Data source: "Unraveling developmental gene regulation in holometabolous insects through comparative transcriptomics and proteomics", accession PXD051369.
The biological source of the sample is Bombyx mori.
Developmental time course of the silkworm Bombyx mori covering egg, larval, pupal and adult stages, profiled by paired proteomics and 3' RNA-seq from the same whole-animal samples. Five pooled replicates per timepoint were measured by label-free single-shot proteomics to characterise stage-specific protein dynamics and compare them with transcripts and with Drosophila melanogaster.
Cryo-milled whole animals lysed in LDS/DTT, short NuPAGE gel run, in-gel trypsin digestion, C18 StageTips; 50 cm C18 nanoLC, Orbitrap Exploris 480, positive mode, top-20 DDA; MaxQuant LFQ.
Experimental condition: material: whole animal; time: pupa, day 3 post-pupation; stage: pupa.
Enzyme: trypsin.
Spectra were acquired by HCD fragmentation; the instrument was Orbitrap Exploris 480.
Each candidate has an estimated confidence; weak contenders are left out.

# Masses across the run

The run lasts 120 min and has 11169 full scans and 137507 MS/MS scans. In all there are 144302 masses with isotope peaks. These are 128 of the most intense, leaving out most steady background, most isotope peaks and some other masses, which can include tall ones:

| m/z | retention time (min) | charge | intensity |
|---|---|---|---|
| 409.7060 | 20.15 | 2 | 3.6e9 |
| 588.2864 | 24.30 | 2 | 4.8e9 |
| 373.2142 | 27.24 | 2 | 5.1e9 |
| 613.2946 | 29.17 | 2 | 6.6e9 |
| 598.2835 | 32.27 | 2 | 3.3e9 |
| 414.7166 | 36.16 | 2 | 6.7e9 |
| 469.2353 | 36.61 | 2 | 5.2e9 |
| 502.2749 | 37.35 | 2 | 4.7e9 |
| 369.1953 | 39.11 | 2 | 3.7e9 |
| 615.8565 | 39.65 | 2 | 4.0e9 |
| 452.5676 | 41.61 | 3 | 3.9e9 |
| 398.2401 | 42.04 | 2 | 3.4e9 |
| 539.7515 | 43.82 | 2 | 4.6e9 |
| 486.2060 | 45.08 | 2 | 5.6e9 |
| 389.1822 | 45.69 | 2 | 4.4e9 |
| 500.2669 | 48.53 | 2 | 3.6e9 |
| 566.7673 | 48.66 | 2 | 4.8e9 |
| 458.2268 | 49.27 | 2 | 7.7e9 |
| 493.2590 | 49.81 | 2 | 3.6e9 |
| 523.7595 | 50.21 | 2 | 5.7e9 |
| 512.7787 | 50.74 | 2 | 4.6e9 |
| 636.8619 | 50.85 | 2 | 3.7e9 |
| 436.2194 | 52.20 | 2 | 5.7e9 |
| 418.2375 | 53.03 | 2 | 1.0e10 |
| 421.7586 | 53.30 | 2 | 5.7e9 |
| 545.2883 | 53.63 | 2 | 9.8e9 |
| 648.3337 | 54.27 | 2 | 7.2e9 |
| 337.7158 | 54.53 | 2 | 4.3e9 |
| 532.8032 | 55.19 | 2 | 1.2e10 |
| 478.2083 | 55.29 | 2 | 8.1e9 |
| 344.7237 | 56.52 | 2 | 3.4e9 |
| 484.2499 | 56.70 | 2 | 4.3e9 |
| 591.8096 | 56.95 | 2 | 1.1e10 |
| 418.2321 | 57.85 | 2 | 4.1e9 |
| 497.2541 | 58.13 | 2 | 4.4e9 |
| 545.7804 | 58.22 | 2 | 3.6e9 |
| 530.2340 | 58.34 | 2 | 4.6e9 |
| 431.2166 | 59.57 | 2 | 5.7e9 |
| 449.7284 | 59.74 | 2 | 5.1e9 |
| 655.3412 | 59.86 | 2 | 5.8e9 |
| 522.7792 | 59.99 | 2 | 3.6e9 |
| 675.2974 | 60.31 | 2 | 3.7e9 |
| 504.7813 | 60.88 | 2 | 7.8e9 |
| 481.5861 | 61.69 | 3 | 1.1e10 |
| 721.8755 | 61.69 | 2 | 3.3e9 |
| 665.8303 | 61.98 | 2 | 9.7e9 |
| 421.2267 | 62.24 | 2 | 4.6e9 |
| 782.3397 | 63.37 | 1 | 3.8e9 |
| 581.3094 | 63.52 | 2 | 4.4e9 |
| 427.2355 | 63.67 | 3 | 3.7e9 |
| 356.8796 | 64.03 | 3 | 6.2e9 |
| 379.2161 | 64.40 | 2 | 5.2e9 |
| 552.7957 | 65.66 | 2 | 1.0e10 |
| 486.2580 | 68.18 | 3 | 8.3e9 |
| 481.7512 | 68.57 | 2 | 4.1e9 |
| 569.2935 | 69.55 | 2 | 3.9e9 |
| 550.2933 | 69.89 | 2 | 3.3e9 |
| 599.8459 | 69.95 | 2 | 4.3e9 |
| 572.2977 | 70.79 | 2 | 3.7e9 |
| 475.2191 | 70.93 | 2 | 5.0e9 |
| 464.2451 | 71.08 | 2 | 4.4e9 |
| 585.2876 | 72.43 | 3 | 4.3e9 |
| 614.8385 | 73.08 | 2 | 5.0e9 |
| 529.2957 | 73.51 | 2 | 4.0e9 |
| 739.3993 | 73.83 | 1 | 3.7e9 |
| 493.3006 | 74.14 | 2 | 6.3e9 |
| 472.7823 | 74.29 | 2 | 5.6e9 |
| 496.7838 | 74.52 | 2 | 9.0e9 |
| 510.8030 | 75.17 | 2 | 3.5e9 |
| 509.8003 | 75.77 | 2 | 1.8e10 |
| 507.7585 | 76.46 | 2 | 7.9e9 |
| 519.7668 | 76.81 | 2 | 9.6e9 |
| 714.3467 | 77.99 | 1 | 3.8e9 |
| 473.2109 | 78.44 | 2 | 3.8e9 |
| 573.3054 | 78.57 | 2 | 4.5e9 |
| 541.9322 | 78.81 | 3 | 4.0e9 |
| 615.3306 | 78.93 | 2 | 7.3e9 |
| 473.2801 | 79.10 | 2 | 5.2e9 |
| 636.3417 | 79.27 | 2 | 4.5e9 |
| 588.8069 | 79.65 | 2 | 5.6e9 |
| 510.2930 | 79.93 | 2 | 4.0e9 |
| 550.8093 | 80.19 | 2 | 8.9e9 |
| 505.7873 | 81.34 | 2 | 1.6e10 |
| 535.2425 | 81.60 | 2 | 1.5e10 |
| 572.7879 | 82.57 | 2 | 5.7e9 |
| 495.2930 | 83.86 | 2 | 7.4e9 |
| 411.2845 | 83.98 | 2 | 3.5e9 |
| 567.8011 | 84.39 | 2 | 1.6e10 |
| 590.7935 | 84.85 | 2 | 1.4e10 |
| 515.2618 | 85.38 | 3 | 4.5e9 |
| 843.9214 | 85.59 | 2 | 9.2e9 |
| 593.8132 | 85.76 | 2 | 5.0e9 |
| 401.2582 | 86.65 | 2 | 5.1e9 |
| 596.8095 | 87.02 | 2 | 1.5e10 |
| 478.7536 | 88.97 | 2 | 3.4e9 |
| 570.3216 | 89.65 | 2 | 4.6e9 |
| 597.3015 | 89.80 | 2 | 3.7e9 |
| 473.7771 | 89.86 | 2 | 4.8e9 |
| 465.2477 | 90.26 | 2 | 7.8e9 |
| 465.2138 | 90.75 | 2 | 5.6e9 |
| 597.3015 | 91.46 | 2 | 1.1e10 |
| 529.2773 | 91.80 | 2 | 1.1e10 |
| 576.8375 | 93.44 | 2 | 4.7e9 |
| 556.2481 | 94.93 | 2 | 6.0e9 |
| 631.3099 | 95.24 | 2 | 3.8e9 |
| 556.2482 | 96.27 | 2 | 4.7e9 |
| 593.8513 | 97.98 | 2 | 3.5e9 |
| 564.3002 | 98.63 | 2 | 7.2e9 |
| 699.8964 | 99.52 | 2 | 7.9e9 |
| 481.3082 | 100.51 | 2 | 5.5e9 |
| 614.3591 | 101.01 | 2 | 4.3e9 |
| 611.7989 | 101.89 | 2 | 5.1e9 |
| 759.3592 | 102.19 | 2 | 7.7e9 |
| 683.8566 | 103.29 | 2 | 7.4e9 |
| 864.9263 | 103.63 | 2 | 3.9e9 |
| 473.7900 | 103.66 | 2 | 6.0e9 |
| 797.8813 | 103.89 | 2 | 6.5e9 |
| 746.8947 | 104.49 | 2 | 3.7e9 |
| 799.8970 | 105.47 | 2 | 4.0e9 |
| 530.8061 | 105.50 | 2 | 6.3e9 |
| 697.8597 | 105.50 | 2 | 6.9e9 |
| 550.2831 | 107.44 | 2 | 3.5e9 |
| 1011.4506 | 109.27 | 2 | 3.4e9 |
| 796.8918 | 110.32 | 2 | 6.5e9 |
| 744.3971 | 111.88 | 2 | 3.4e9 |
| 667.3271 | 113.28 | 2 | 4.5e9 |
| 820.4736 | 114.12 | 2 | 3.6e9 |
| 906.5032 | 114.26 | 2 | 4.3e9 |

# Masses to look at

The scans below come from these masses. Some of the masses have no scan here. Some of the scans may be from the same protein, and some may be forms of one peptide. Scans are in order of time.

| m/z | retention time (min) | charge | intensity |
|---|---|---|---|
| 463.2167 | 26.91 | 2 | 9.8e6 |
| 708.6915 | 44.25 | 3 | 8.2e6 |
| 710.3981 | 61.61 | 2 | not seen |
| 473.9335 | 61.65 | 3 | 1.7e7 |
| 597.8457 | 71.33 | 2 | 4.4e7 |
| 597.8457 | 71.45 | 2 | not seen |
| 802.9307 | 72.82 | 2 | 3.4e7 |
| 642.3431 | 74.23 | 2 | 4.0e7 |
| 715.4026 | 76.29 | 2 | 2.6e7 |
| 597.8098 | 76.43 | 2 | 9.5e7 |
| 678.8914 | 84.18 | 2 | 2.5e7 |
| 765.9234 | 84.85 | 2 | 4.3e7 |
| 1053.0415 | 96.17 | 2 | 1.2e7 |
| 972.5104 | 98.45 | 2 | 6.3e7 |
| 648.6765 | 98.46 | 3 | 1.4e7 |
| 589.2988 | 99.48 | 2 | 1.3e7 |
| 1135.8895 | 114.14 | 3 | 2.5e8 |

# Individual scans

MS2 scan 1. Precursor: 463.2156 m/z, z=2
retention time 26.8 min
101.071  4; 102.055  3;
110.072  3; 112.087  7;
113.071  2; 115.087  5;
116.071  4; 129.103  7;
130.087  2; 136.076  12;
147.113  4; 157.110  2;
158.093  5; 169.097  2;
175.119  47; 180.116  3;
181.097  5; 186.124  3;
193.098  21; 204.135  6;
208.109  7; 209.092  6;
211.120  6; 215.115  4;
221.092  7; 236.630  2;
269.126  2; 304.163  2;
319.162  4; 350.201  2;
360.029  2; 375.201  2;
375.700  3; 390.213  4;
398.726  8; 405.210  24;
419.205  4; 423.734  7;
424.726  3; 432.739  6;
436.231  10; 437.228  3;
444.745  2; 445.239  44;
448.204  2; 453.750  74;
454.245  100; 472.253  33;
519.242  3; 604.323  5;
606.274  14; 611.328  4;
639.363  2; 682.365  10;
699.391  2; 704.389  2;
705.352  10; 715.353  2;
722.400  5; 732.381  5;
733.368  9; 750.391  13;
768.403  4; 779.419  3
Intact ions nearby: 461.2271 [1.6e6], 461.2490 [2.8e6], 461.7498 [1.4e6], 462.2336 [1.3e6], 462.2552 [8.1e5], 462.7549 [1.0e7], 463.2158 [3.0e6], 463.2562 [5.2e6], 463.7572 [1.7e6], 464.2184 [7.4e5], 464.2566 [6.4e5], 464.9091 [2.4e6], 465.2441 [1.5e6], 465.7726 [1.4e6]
Potential peptides: {"GYVSAEDGK": "90%"}
Fragment matches:
mz,ion
193.098,a(2)
606.274,y(6)
136.076,imm. Y
221.092,b(2)
129.103,y(1)-H2O
204.135,y(2)
147.113,y(1)
319.162,y(3)
519.242,y(5)
102.055,imm. E
186.124,y(2)-H2O
130.087,y(1)-NH3
448.204,y(4)

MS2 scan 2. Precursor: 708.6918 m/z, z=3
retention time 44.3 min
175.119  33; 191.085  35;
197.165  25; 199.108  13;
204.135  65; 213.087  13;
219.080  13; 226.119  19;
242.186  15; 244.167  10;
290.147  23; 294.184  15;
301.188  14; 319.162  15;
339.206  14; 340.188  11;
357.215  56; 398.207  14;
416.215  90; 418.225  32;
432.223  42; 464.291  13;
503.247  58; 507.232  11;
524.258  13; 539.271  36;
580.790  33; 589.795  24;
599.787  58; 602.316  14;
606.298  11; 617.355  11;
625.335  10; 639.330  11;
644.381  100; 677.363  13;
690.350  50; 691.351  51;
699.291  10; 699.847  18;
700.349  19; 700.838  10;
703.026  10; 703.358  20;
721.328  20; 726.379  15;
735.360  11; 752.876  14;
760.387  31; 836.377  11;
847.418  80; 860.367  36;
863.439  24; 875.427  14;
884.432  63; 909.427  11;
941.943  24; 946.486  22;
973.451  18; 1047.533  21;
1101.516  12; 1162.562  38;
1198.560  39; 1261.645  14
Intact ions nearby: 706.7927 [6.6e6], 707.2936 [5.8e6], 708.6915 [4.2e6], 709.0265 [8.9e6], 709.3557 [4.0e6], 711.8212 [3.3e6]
Potential peptides: {"KIDPSQGHVDTVSGTVSPDGK": "99%"}
Fragment matches:
mz,ion
416.215,y(4)
847.418,y(9)
204.135,y(2)
884.432,y(18)++
503.247,y(5)
357.215,b(3)
432.223,b(8)++
1162.562,y(12)
539.271,b(10)++
580.790,b(11)-H2O++
760.387,y(8)
941.943,y(19)++
589.795,b(11)++
863.439,b(8)
946.486,y(10)
1047.533,y(11)
703.358,y(7)
700.349,y(14)++ 13C
699.847,y(14)++
726.379,b(7)
242.186,b(2)
319.162,y(3)
398.207,y(4)-H2O
602.316,y(6)
752.876,b(15)-H2O++
339.206,b(3)-H2O
875.427,y(18)-H2O++
213.087,internal DP
340.188,b(3)-NH3
639.330,b(12)++
507.232,internal PSQGH
606.298,internal PSQGHV

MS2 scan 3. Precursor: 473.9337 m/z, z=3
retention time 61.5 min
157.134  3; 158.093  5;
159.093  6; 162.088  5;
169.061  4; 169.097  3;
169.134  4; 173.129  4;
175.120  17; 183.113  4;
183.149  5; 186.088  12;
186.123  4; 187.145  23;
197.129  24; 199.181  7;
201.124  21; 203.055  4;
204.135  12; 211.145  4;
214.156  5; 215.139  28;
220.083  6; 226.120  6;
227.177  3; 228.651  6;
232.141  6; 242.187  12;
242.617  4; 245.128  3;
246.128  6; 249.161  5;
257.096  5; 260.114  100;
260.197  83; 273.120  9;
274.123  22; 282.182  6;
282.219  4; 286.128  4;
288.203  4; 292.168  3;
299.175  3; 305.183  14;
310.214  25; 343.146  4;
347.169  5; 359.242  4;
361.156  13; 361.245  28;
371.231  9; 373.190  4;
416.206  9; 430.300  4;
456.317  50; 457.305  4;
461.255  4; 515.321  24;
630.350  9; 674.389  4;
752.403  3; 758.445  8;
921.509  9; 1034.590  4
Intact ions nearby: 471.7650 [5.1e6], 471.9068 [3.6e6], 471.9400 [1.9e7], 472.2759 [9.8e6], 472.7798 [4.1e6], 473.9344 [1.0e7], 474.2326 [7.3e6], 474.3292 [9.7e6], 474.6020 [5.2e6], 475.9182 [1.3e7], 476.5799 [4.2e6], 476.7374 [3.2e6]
Potential peptides: {"SGQILYKDPLTGK": "99%"}
Fragment matches:
mz,ion
515.321,y(5)
201.124,y(4)-NH3++
305.183,y(3)
204.135,y(2)
921.509,y(8)
630.350,y(6)
273.120,b(3)
758.445,y(7)
249.161,y(5)-H2O++
186.123,y(2)-H2O
461.255,y(8)++
1034.590,y(9)
245.128,a(3)

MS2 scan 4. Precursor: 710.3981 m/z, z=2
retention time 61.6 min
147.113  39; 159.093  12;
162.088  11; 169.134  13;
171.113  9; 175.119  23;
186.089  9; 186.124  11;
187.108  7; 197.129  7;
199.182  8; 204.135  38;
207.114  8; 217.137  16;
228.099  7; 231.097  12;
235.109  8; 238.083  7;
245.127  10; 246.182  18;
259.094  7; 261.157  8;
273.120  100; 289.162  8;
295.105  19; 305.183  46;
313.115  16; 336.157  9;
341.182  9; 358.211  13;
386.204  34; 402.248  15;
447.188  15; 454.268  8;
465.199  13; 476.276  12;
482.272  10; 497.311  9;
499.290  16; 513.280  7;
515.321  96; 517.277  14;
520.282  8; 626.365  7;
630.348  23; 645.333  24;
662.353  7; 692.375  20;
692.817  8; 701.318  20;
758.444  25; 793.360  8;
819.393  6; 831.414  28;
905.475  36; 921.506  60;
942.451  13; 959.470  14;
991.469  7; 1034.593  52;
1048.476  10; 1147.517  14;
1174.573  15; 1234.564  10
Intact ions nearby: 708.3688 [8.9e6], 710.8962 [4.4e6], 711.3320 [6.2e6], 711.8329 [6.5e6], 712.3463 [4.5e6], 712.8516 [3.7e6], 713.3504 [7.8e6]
The same neutral mass as scan 3, in a different charge state and at about the same time. Shared peaks include scan 3's b(3), y(2), y(3), y(5), y(6), y(7), y(8) and y(9).
Potential peptides: {"SGQILYKDPLTGK": "99%"}
Fragment matches:
mz,ion
273.120,b(3)
515.321,y(5)
921.506,y(8)
1034.593,y(9)
305.183,y(3)
147.113,y(1)
204.135,y(2)
905.475,b(8)
386.204,b(4)
758.444,y(7)
645.333,b(6)-NH3
630.348,y(6)
499.290,b(5)
358.211,a(4)
186.124,y(2)-H2O
245.127,a(3)
186.089,internal GQ
497.311,y(5)-H2O
341.182,internal KDP
520.282,internal LYKD
454.268,internal KDPL
662.353,b(6)
187.108,y(2)-NH3

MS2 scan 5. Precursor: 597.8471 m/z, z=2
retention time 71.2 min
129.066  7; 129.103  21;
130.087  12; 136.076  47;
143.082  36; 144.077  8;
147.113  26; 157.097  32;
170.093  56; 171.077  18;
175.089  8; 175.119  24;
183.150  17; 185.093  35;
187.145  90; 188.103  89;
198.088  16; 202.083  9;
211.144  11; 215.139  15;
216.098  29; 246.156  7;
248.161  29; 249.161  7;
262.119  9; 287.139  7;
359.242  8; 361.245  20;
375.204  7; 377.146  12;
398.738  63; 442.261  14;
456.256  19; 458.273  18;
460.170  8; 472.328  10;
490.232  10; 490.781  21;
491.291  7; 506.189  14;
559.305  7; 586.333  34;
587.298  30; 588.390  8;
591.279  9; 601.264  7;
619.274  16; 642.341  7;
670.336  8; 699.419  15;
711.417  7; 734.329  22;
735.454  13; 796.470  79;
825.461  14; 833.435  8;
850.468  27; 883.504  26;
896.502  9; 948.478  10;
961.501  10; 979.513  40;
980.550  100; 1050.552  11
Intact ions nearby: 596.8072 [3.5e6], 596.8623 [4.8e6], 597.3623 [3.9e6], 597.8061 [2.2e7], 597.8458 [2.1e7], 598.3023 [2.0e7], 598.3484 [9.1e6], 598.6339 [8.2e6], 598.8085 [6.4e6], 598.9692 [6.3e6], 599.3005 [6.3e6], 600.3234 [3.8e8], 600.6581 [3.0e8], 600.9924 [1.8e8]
Potential peptides: {"TIPSPLQSPVR": "99%"}
Fragment matches:
mz,ion
980.550,y(9)
187.145,a(2)
796.470,y(7)
398.738,y(7)++
586.333,y(5)
883.504,y(8)
175.119,y(1)
490.781,y(9)++
458.273,y(4)
699.419,y(6)
215.139,b(2)

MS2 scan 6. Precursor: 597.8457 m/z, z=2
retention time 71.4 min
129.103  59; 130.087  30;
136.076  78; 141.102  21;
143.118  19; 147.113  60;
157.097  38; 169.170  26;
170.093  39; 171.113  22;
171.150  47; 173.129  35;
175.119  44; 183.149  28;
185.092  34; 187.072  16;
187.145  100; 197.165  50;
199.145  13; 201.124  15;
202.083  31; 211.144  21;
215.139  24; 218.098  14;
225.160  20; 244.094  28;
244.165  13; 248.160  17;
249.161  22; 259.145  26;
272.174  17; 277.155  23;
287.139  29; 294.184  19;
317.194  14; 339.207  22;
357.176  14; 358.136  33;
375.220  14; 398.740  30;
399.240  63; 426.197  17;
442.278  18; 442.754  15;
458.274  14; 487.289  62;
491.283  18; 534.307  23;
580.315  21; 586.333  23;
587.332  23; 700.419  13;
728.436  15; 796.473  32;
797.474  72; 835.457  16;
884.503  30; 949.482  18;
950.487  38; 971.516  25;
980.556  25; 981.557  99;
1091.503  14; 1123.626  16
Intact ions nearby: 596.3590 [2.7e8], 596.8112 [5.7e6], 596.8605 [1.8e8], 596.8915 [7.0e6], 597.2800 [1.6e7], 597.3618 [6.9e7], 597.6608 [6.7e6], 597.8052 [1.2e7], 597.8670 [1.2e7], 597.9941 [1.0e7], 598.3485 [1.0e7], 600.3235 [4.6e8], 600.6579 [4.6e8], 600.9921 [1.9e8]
The same precursor as scan 5 and at about the same time. Recurring here: that scan's b(2), y(1), y(4), y(5), y(7), y(7)++ and y(9).
Potential peptides: {"TIPSPLQSPVR": "99%"}
Fragment matches:
mz,ion
187.145,a(2)
175.119,y(1)
796.473,y(7)
398.740,y(7)++
980.556,y(9)
215.139,b(2)
586.333,y(5)
294.184,b(3)-H2O
458.274,y(4)

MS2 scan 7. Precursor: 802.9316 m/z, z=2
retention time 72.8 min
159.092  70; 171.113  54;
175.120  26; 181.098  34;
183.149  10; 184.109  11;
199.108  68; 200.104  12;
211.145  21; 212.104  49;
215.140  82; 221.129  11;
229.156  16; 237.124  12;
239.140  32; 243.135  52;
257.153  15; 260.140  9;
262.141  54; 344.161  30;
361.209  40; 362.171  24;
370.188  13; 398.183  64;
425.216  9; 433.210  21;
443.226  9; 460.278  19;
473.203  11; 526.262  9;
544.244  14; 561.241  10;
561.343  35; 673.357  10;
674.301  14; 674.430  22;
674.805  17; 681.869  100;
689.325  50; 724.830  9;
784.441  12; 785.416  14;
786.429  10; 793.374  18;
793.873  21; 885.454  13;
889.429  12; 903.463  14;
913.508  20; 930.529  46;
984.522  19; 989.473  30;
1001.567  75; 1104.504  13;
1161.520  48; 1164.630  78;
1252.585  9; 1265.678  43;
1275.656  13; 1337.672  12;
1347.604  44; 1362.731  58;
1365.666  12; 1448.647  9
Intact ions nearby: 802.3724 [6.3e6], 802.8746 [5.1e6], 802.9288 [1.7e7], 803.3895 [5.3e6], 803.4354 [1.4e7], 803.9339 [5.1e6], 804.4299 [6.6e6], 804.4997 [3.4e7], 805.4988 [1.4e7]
Potential peptides: {"IEPTYAQQITVVDK": "99%"}
Fragment matches:
mz,ion
681.869,y(12)++
215.140,a(2)
1164.630,y(10)
1001.567,y(9)
1362.731,y(12)
262.141,y(2)
243.135,b(2)
689.325,internal PTYAQQ
930.529,y(8)
1265.678,y(11)
361.209,y(3)
344.161,internal PTY-H2O
362.171,internal PTY
433.210,internal PTYA
913.508,y(8)-NH3
460.278,y(4)
673.357,y(12)-NH3++

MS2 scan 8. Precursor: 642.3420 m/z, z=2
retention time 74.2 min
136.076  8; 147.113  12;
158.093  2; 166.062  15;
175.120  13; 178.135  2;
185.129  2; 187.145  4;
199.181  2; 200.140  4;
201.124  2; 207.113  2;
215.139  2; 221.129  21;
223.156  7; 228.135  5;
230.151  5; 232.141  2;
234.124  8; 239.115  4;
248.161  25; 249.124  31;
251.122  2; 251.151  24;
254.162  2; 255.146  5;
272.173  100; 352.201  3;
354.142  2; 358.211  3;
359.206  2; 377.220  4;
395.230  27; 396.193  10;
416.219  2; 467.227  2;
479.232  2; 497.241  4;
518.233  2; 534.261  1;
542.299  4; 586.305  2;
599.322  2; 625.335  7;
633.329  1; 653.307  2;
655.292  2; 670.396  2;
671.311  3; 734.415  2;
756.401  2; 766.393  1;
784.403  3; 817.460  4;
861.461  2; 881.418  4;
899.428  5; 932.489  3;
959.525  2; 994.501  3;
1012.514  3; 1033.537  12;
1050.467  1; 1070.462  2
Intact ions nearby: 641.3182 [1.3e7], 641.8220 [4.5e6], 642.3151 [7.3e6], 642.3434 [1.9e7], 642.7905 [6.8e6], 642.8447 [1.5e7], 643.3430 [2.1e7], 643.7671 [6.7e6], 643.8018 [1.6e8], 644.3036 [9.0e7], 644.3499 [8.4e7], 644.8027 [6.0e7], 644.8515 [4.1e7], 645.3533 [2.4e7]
Potential peptides: {"IHTDFGIIDPR": "99%"}
Fragment matches:
mz,ion
272.173,y(2)
251.151,b(2)
175.120,y(1)
1033.537,y(9)
223.156,a(2)
255.146,y(2)-NH3
239.115,internal HT
817.460,y(7)
352.201,b(3)
932.489,y(8)
994.501,b(9)-H2O
1012.514,b(9)
784.403,b(7)
467.227,b(4)
254.162,y(2)-H2O
354.142,internal HTD
670.396,y(6)
158.093,y(1)-NH3
653.307,b(6)-H2O
766.393,b(7)-H2O

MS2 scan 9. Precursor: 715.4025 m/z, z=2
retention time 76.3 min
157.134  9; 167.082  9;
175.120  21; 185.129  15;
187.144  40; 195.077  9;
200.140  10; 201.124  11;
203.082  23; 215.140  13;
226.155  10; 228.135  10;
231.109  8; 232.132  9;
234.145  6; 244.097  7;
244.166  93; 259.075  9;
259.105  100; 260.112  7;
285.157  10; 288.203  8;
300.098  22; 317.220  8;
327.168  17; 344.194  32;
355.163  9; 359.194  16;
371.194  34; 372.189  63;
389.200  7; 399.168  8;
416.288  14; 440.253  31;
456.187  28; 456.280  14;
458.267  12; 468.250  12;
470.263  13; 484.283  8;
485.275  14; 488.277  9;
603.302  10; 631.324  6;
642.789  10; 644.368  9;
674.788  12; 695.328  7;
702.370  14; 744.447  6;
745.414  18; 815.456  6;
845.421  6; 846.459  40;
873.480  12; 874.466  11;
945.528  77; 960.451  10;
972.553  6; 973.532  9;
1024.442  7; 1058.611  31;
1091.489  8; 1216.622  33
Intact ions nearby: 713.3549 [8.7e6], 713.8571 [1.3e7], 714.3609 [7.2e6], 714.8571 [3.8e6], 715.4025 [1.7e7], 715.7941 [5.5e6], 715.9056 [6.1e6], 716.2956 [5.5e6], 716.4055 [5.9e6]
Potential peptides: {"SGNLIVTTSVVDPK": "99%"}
Fragment matches:
mz,ion
259.105,b(3)
244.166,y(2)
945.528,y(9)
372.189,b(4)
846.459,y(8)
344.194,a(4)
1058.611,y(10)
440.253,y(4)-H2O
745.414,y(7)
359.194,y(3)
485.275,b(5)
468.250,b(5)-NH3
873.480,b(9)
458.267,y(4)
201.124,internal VT
228.135,internal NL
200.140,internal NL-CO
226.155,y(2)-H2O
285.157,internal GNL
644.368,y(6)
355.163,b(4)-NH3
231.109,a(3)

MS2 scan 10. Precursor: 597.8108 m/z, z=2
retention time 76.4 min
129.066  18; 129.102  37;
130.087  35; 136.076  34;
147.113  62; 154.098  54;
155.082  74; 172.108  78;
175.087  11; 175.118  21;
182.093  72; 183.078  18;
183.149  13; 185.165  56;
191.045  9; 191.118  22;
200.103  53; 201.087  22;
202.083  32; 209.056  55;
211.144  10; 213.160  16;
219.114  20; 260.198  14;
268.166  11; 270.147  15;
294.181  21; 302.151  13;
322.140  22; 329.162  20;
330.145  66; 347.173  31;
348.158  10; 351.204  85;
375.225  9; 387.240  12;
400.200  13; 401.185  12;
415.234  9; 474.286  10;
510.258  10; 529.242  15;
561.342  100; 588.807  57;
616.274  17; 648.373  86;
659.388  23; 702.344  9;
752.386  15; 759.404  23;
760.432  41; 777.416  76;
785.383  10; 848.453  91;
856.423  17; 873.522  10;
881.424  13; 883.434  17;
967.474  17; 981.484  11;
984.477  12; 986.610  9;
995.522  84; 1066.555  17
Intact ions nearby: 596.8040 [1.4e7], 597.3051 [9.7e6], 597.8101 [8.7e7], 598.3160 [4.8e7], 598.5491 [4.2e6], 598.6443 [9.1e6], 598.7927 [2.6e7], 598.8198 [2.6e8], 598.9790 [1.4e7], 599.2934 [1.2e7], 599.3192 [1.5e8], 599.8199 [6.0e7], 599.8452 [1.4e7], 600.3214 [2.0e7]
Potential peptides: {"QAFAESPIGFK": "99%"}
Fragment matches:
mz,ion
561.342,y(5)
848.453,y(8)
648.373,y(6)
351.204,y(3)
995.522,y(9)
172.108,a(2)
777.416,y(7)
182.093,b(2)-H2O
330.145,b(3)-NH3
147.113,y(1)
588.807,precursor-H2O++
200.103,b(2)
129.102,y(1)-H2O
130.087,y(1)-NH3
347.173,b(3)
759.404,y(7)-H2O
191.118,internal AF-CO
201.087,internal AE
294.181,y(2)
329.162,b(3)-H2O
219.114,internal AF
183.078,b(2)-NH3
1066.555,y(10)
616.274,b(6)-H2O
883.434,b(9)-H2O
529.242,b(5)-H2O
400.200,b(4)-H2O
183.149,internal PI-CO
401.185,b(4)-NH3
268.166,internal PIG
348.158,internal FAE
211.144,internal PI
415.234,internal PIGF

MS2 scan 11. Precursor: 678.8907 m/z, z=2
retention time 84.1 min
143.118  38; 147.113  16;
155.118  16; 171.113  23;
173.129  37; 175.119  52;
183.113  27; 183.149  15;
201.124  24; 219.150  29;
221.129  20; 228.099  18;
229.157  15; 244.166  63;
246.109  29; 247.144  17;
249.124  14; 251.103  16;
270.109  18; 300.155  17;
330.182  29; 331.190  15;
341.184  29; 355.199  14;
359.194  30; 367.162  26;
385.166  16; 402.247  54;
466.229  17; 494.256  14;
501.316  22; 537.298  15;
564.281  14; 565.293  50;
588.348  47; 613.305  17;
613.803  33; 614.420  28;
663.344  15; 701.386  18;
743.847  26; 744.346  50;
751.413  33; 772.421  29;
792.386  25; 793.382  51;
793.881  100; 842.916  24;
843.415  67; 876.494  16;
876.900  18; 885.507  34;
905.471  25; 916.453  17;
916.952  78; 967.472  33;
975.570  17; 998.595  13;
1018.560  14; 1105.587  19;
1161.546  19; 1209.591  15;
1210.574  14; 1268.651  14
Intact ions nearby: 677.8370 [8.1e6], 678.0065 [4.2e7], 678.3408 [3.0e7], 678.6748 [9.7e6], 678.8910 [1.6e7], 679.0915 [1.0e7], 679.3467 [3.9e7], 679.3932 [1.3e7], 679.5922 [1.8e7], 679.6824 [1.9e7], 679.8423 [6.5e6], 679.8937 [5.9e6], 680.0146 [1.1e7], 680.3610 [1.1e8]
Potential peptides: {"SGTLILASGVVDPK": "99%"}
Fragment matches:
mz,ion
244.166,y(2)
885.507,y(9)
359.194,b(4)
341.184,b(4)-H2O
246.109,b(3)
772.421,y(8)
228.099,b(3)-H2O
701.386,y(7)
147.113,y(1)
998.595,b(11)

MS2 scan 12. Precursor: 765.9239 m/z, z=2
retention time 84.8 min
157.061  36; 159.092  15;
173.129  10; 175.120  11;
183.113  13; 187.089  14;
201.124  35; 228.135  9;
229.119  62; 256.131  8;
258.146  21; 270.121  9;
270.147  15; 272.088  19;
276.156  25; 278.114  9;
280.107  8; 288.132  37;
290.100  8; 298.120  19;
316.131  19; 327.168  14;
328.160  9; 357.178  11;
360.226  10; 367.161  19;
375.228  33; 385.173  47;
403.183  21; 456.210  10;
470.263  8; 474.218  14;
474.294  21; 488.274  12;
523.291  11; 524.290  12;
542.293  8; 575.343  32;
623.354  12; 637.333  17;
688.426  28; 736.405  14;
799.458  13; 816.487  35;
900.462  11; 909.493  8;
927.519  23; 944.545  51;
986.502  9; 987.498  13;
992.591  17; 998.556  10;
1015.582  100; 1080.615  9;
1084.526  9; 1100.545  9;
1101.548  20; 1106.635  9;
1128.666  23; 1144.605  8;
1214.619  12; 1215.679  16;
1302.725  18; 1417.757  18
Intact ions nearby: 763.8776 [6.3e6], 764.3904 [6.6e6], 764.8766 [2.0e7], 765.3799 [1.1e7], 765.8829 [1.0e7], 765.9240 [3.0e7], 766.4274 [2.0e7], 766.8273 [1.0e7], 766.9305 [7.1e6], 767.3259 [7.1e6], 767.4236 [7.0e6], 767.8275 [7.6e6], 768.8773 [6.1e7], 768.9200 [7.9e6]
Potential peptides: {"IDSSLAQQLTVVEK": "99%"}
Fragment matches:
mz,ion
1015.582,y(9)
229.119,b(2)
944.545,y(8)
385.173,b(4)-H2O
201.124,a(2)
816.487,y(7)
375.228,y(3)
575.343,y(5)
688.426,y(6)
276.156,y(2)
1128.666,y(10)
927.519,y(8)-NH3
258.146,y(2)-H2O
403.183,b(4)
474.294,y(4)
272.088,internal DSS-H2O
1302.725,y(12)
1417.757,y(13)
799.458,y(7)-NH3
998.556,y(9)-NH3
328.160,internal AQQ
290.100,internal DSS
Probably co-isolated: EWLNSYVNYNVK/2 at m/z 764.88, with b(2) 316.131, y(3) 360.226, y(4) 523.291, y(5) 637.333, y(6) 736.405, y(8) 986.502, y(9) 1100.545

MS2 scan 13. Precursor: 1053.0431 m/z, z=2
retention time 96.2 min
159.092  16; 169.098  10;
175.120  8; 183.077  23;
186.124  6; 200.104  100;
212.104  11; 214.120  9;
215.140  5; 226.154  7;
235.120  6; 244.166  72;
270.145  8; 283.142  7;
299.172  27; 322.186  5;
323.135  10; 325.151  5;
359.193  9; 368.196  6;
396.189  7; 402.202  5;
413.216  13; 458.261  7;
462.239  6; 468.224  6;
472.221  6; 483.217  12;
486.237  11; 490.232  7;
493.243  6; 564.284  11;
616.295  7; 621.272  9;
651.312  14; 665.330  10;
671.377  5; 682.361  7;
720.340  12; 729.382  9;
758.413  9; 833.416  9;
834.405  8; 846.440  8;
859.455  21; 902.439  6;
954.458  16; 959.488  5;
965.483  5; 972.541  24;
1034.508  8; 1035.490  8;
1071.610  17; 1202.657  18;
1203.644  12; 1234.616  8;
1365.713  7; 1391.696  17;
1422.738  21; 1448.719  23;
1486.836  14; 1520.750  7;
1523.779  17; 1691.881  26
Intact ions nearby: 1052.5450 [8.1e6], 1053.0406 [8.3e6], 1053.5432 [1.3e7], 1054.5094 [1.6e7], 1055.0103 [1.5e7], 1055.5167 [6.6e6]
Potential peptides: {"AQVNPATGYMVITSNVVDPK picked at isotope +1": "99%"}
Fragment matches:
mz,ion
200.104,b(2)
244.166,y(2)
299.172,b(3)
1691.881,y(16)
972.541,y(9)
183.077,b(2)-NH3
1422.738,y(13)
859.455,y(8)
1202.657,y(11)
1071.610,y(10)
1523.779,y(14)
413.216,b(4)
212.104,internal NP
564.284,b(6)-NH3
169.098,internal PA
665.330,b(7)-NH3
359.193,y(3)
214.120,internal VN
758.413,y(7)
621.272,internal PATGYM
846.440,y(16)++
270.145,internal PAT
1365.713,y(12)
226.154,y(2)-H2O
458.261,y(4)
396.189,b(4)-NH3
682.361,b(7)
490.232,internal PATGY
283.142,internal NPA
186.124,internal VN-CO
902.439,b(9)
493.243,b(5)-NH3
215.140,internal IT
402.202,internal TSNV
671.377,y(6)

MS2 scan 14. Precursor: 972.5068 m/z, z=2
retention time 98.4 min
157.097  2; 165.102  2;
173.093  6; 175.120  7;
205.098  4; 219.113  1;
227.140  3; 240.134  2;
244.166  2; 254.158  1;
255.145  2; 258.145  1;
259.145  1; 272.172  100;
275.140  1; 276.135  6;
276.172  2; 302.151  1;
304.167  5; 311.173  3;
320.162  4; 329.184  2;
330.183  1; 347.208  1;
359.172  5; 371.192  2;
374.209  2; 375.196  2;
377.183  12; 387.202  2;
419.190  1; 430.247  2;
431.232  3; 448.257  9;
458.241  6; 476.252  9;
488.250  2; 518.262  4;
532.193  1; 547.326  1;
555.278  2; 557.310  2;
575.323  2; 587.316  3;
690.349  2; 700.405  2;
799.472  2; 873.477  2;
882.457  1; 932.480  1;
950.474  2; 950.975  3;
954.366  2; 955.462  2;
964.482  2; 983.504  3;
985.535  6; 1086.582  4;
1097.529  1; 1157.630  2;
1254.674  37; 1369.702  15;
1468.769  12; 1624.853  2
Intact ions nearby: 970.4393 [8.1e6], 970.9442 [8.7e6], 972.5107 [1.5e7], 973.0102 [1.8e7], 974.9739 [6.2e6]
Potential peptides: {"TAFGVVDPATGEVLVTDPR": "99%"}
Fragment matches:
mz,ion
272.172,y(2)
1254.674,y(12)
1369.702,y(13)
377.183,b(4)
1468.769,y(14)
448.257,a(5)
476.252,b(5)
175.120,y(1)
458.241,b(5)-H2O
173.093,b(2)
985.535,y(9)
276.135,internal AFG
359.172,b(4)-H2O
304.167,internal FGV
1086.582,y(10)
205.098,internal FG
320.162,b(3)
587.316,y(5)
700.405,y(6)
799.472,y(7)
1157.630,y(11)
557.310,b(6)-H2O
255.145,y(2)-NH3
575.323,b(6)
488.250,y(4)
1624.853,y(16)
387.202,y(3)
157.097,internal GV
690.349,b(7)
371.192,internal GVVD
555.278,internal PATGEV
302.151,b(3)-H2O
547.326,a(6)
219.113,internal AF

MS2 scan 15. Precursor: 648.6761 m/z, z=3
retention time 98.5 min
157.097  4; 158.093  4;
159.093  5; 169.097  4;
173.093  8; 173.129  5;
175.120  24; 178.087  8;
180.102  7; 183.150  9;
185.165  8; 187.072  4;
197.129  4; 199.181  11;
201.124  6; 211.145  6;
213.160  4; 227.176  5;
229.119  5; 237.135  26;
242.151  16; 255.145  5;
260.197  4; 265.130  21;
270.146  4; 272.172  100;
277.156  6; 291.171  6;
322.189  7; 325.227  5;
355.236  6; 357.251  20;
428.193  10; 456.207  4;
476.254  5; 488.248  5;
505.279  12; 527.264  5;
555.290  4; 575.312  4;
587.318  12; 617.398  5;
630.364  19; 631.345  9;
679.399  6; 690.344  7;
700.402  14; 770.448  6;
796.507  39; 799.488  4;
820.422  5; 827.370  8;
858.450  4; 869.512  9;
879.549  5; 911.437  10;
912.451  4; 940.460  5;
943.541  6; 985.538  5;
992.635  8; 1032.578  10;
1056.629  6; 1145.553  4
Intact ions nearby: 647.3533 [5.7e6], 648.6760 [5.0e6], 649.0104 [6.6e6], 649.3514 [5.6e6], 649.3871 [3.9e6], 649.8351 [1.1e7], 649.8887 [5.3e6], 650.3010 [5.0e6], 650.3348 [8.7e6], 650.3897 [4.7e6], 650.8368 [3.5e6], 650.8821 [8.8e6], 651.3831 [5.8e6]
The same neutral mass as scan 14, at another charge and at about the same time. Recurring here: that scan's b(5), b(7), y(1), y(2), y(4), y(5), y(6) and y(9).
Potential peptides: {"TAFGVVDPATGEVLVTDPR": "99%"}
Fragment matches:
mz,ion
272.172,y(2)
175.120,y(1)
700.402,y(6)
587.318,y(5)
173.093,b(2)
690.344,b(7)
476.254,b(5)
985.538,y(9)
255.145,y(2)-NH3
488.248,y(4)
456.207,internal PATGE
1145.553,b(12)
270.146,internal PAT
158.093,y(1)-NH3
Probably co-isolated: LQLM[+15.9949]PILGQLR/2 at m/z 649.39, with b(2) 242.151, b(3) 355.236, y(7) 796.507, y(8) 943.541, y(9) 1056.629

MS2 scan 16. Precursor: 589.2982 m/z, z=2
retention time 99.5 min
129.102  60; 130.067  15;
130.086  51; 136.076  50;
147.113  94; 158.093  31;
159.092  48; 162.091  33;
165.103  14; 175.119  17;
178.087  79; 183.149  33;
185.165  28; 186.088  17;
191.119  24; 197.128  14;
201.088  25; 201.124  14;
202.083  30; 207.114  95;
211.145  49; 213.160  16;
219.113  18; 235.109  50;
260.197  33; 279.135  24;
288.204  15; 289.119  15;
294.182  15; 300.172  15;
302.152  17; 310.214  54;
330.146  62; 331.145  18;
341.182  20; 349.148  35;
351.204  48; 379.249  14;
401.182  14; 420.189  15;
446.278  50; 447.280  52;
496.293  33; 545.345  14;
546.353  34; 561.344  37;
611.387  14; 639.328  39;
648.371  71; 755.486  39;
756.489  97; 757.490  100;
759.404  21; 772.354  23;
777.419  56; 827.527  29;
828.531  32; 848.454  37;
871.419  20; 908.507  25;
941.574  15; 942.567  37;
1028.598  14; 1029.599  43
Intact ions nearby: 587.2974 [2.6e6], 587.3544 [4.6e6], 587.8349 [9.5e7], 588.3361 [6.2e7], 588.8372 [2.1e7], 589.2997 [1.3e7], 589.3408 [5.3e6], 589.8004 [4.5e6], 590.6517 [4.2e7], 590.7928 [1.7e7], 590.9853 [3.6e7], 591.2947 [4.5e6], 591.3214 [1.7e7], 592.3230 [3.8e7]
Relative to scan 10, this peptide measures about 17.03 Da lighter. The peaks in common include scan 10's y(1), y(2), y(3), y(5), y(6), y(7) and y(8). Shifted by that mass: that scan's b(3) to 330.146.
Potential peptides: {"[-17.0265]-QAFAESPIGFK": "99%"}
Fragment matches:
mz,ion
147.113,y(1)
648.371,y(6)
330.146,b(3)
129.102,y(1)-H2O
777.419,y(7)
130.086,y(1)-NH3
351.204,y(3)
561.344,y(5)
848.454,y(8)
759.404,y(7)-H2O
302.152,a(3)
294.182,y(2)
401.182,b(4)
Probably co-isolated: FSNAPLVWLK/2 at m/z 587.84, with b(2) 235.109, y(2) 260.197, b(4) 420.189, y(3) 446.278, y(4) 545.345, y(6) 755.486

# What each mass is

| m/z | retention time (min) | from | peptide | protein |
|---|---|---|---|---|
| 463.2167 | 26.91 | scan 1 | GYVSAEDGK | FERM domain-containing protein (A0A8R2R863) |
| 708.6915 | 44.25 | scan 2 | KIDPSQGHVDTVSGTVSPDGK | FERM domain-containing protein (A0A8R2R863) |
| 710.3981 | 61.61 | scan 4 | SGQILYKDPLTGK | FERM domain-containing protein (A0A8R2R863) |
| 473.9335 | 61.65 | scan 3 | SGQILYKDPLTGK | FERM domain-containing protein (A0A8R2R863) |
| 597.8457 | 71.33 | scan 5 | TIPSPLQSPVR | FERM domain-containing protein (A0A8R2R863) |
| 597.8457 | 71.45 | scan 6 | TIPSPLQSPVR | FERM domain-containing protein (A0A8R2R863) |
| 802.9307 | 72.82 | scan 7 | IEPTYAQQITVVDK | FERM domain-containing protein (A0A8R2R863) |
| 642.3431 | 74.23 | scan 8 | IHTDFGIIDPR | FERM domain-containing protein (A0A8R2R863) |
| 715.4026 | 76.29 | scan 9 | SGNLIVTTSVVDPK | FERM domain-containing protein (A0A8R2R863) |
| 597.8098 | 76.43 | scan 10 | QAFAESPIGFK | FERM domain-containing protein (A0A8R2R863) |
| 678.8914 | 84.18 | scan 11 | SGTLILASGVVDPK | FERM domain-containing protein (A0A8R2R863) |
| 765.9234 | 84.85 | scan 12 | IDSSLAQQLTVVEK | FERM domain-containing protein (A0A8R2R863) |
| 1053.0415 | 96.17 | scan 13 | AQVNPATGYMVITSNVVDPK picked at isotope +1 | FERM domain-containing protein (A0A8R2R863) |
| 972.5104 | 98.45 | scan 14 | TAFGVVDPATGEVLVTDPR | FERM domain-containing protein (A0A8R2R863) |
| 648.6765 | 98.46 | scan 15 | TAFGVVDPATGEVLVTDPR | FERM domain-containing protein (A0A8R2R863) |
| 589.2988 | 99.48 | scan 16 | [-17.0265]-QAFAESPIGFK | FERM domain-containing protein (A0A8R2R863) |
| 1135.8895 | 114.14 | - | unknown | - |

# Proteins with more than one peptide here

- Scans 1, 2, 3, 4, 5, 6, 7, 8, 9, 10, 11, 12, 13, 14, 15 and 16: 12 peptides of FERM domain-containing protein (A0A8R2R863). These scans cover residues 1770-1794, 1798-1811, 1835-1855, 1858-1876, 1885-1904, 1963-1995, 2007-2020, 2024-2037 and 2062-2072 of its 3034 residues.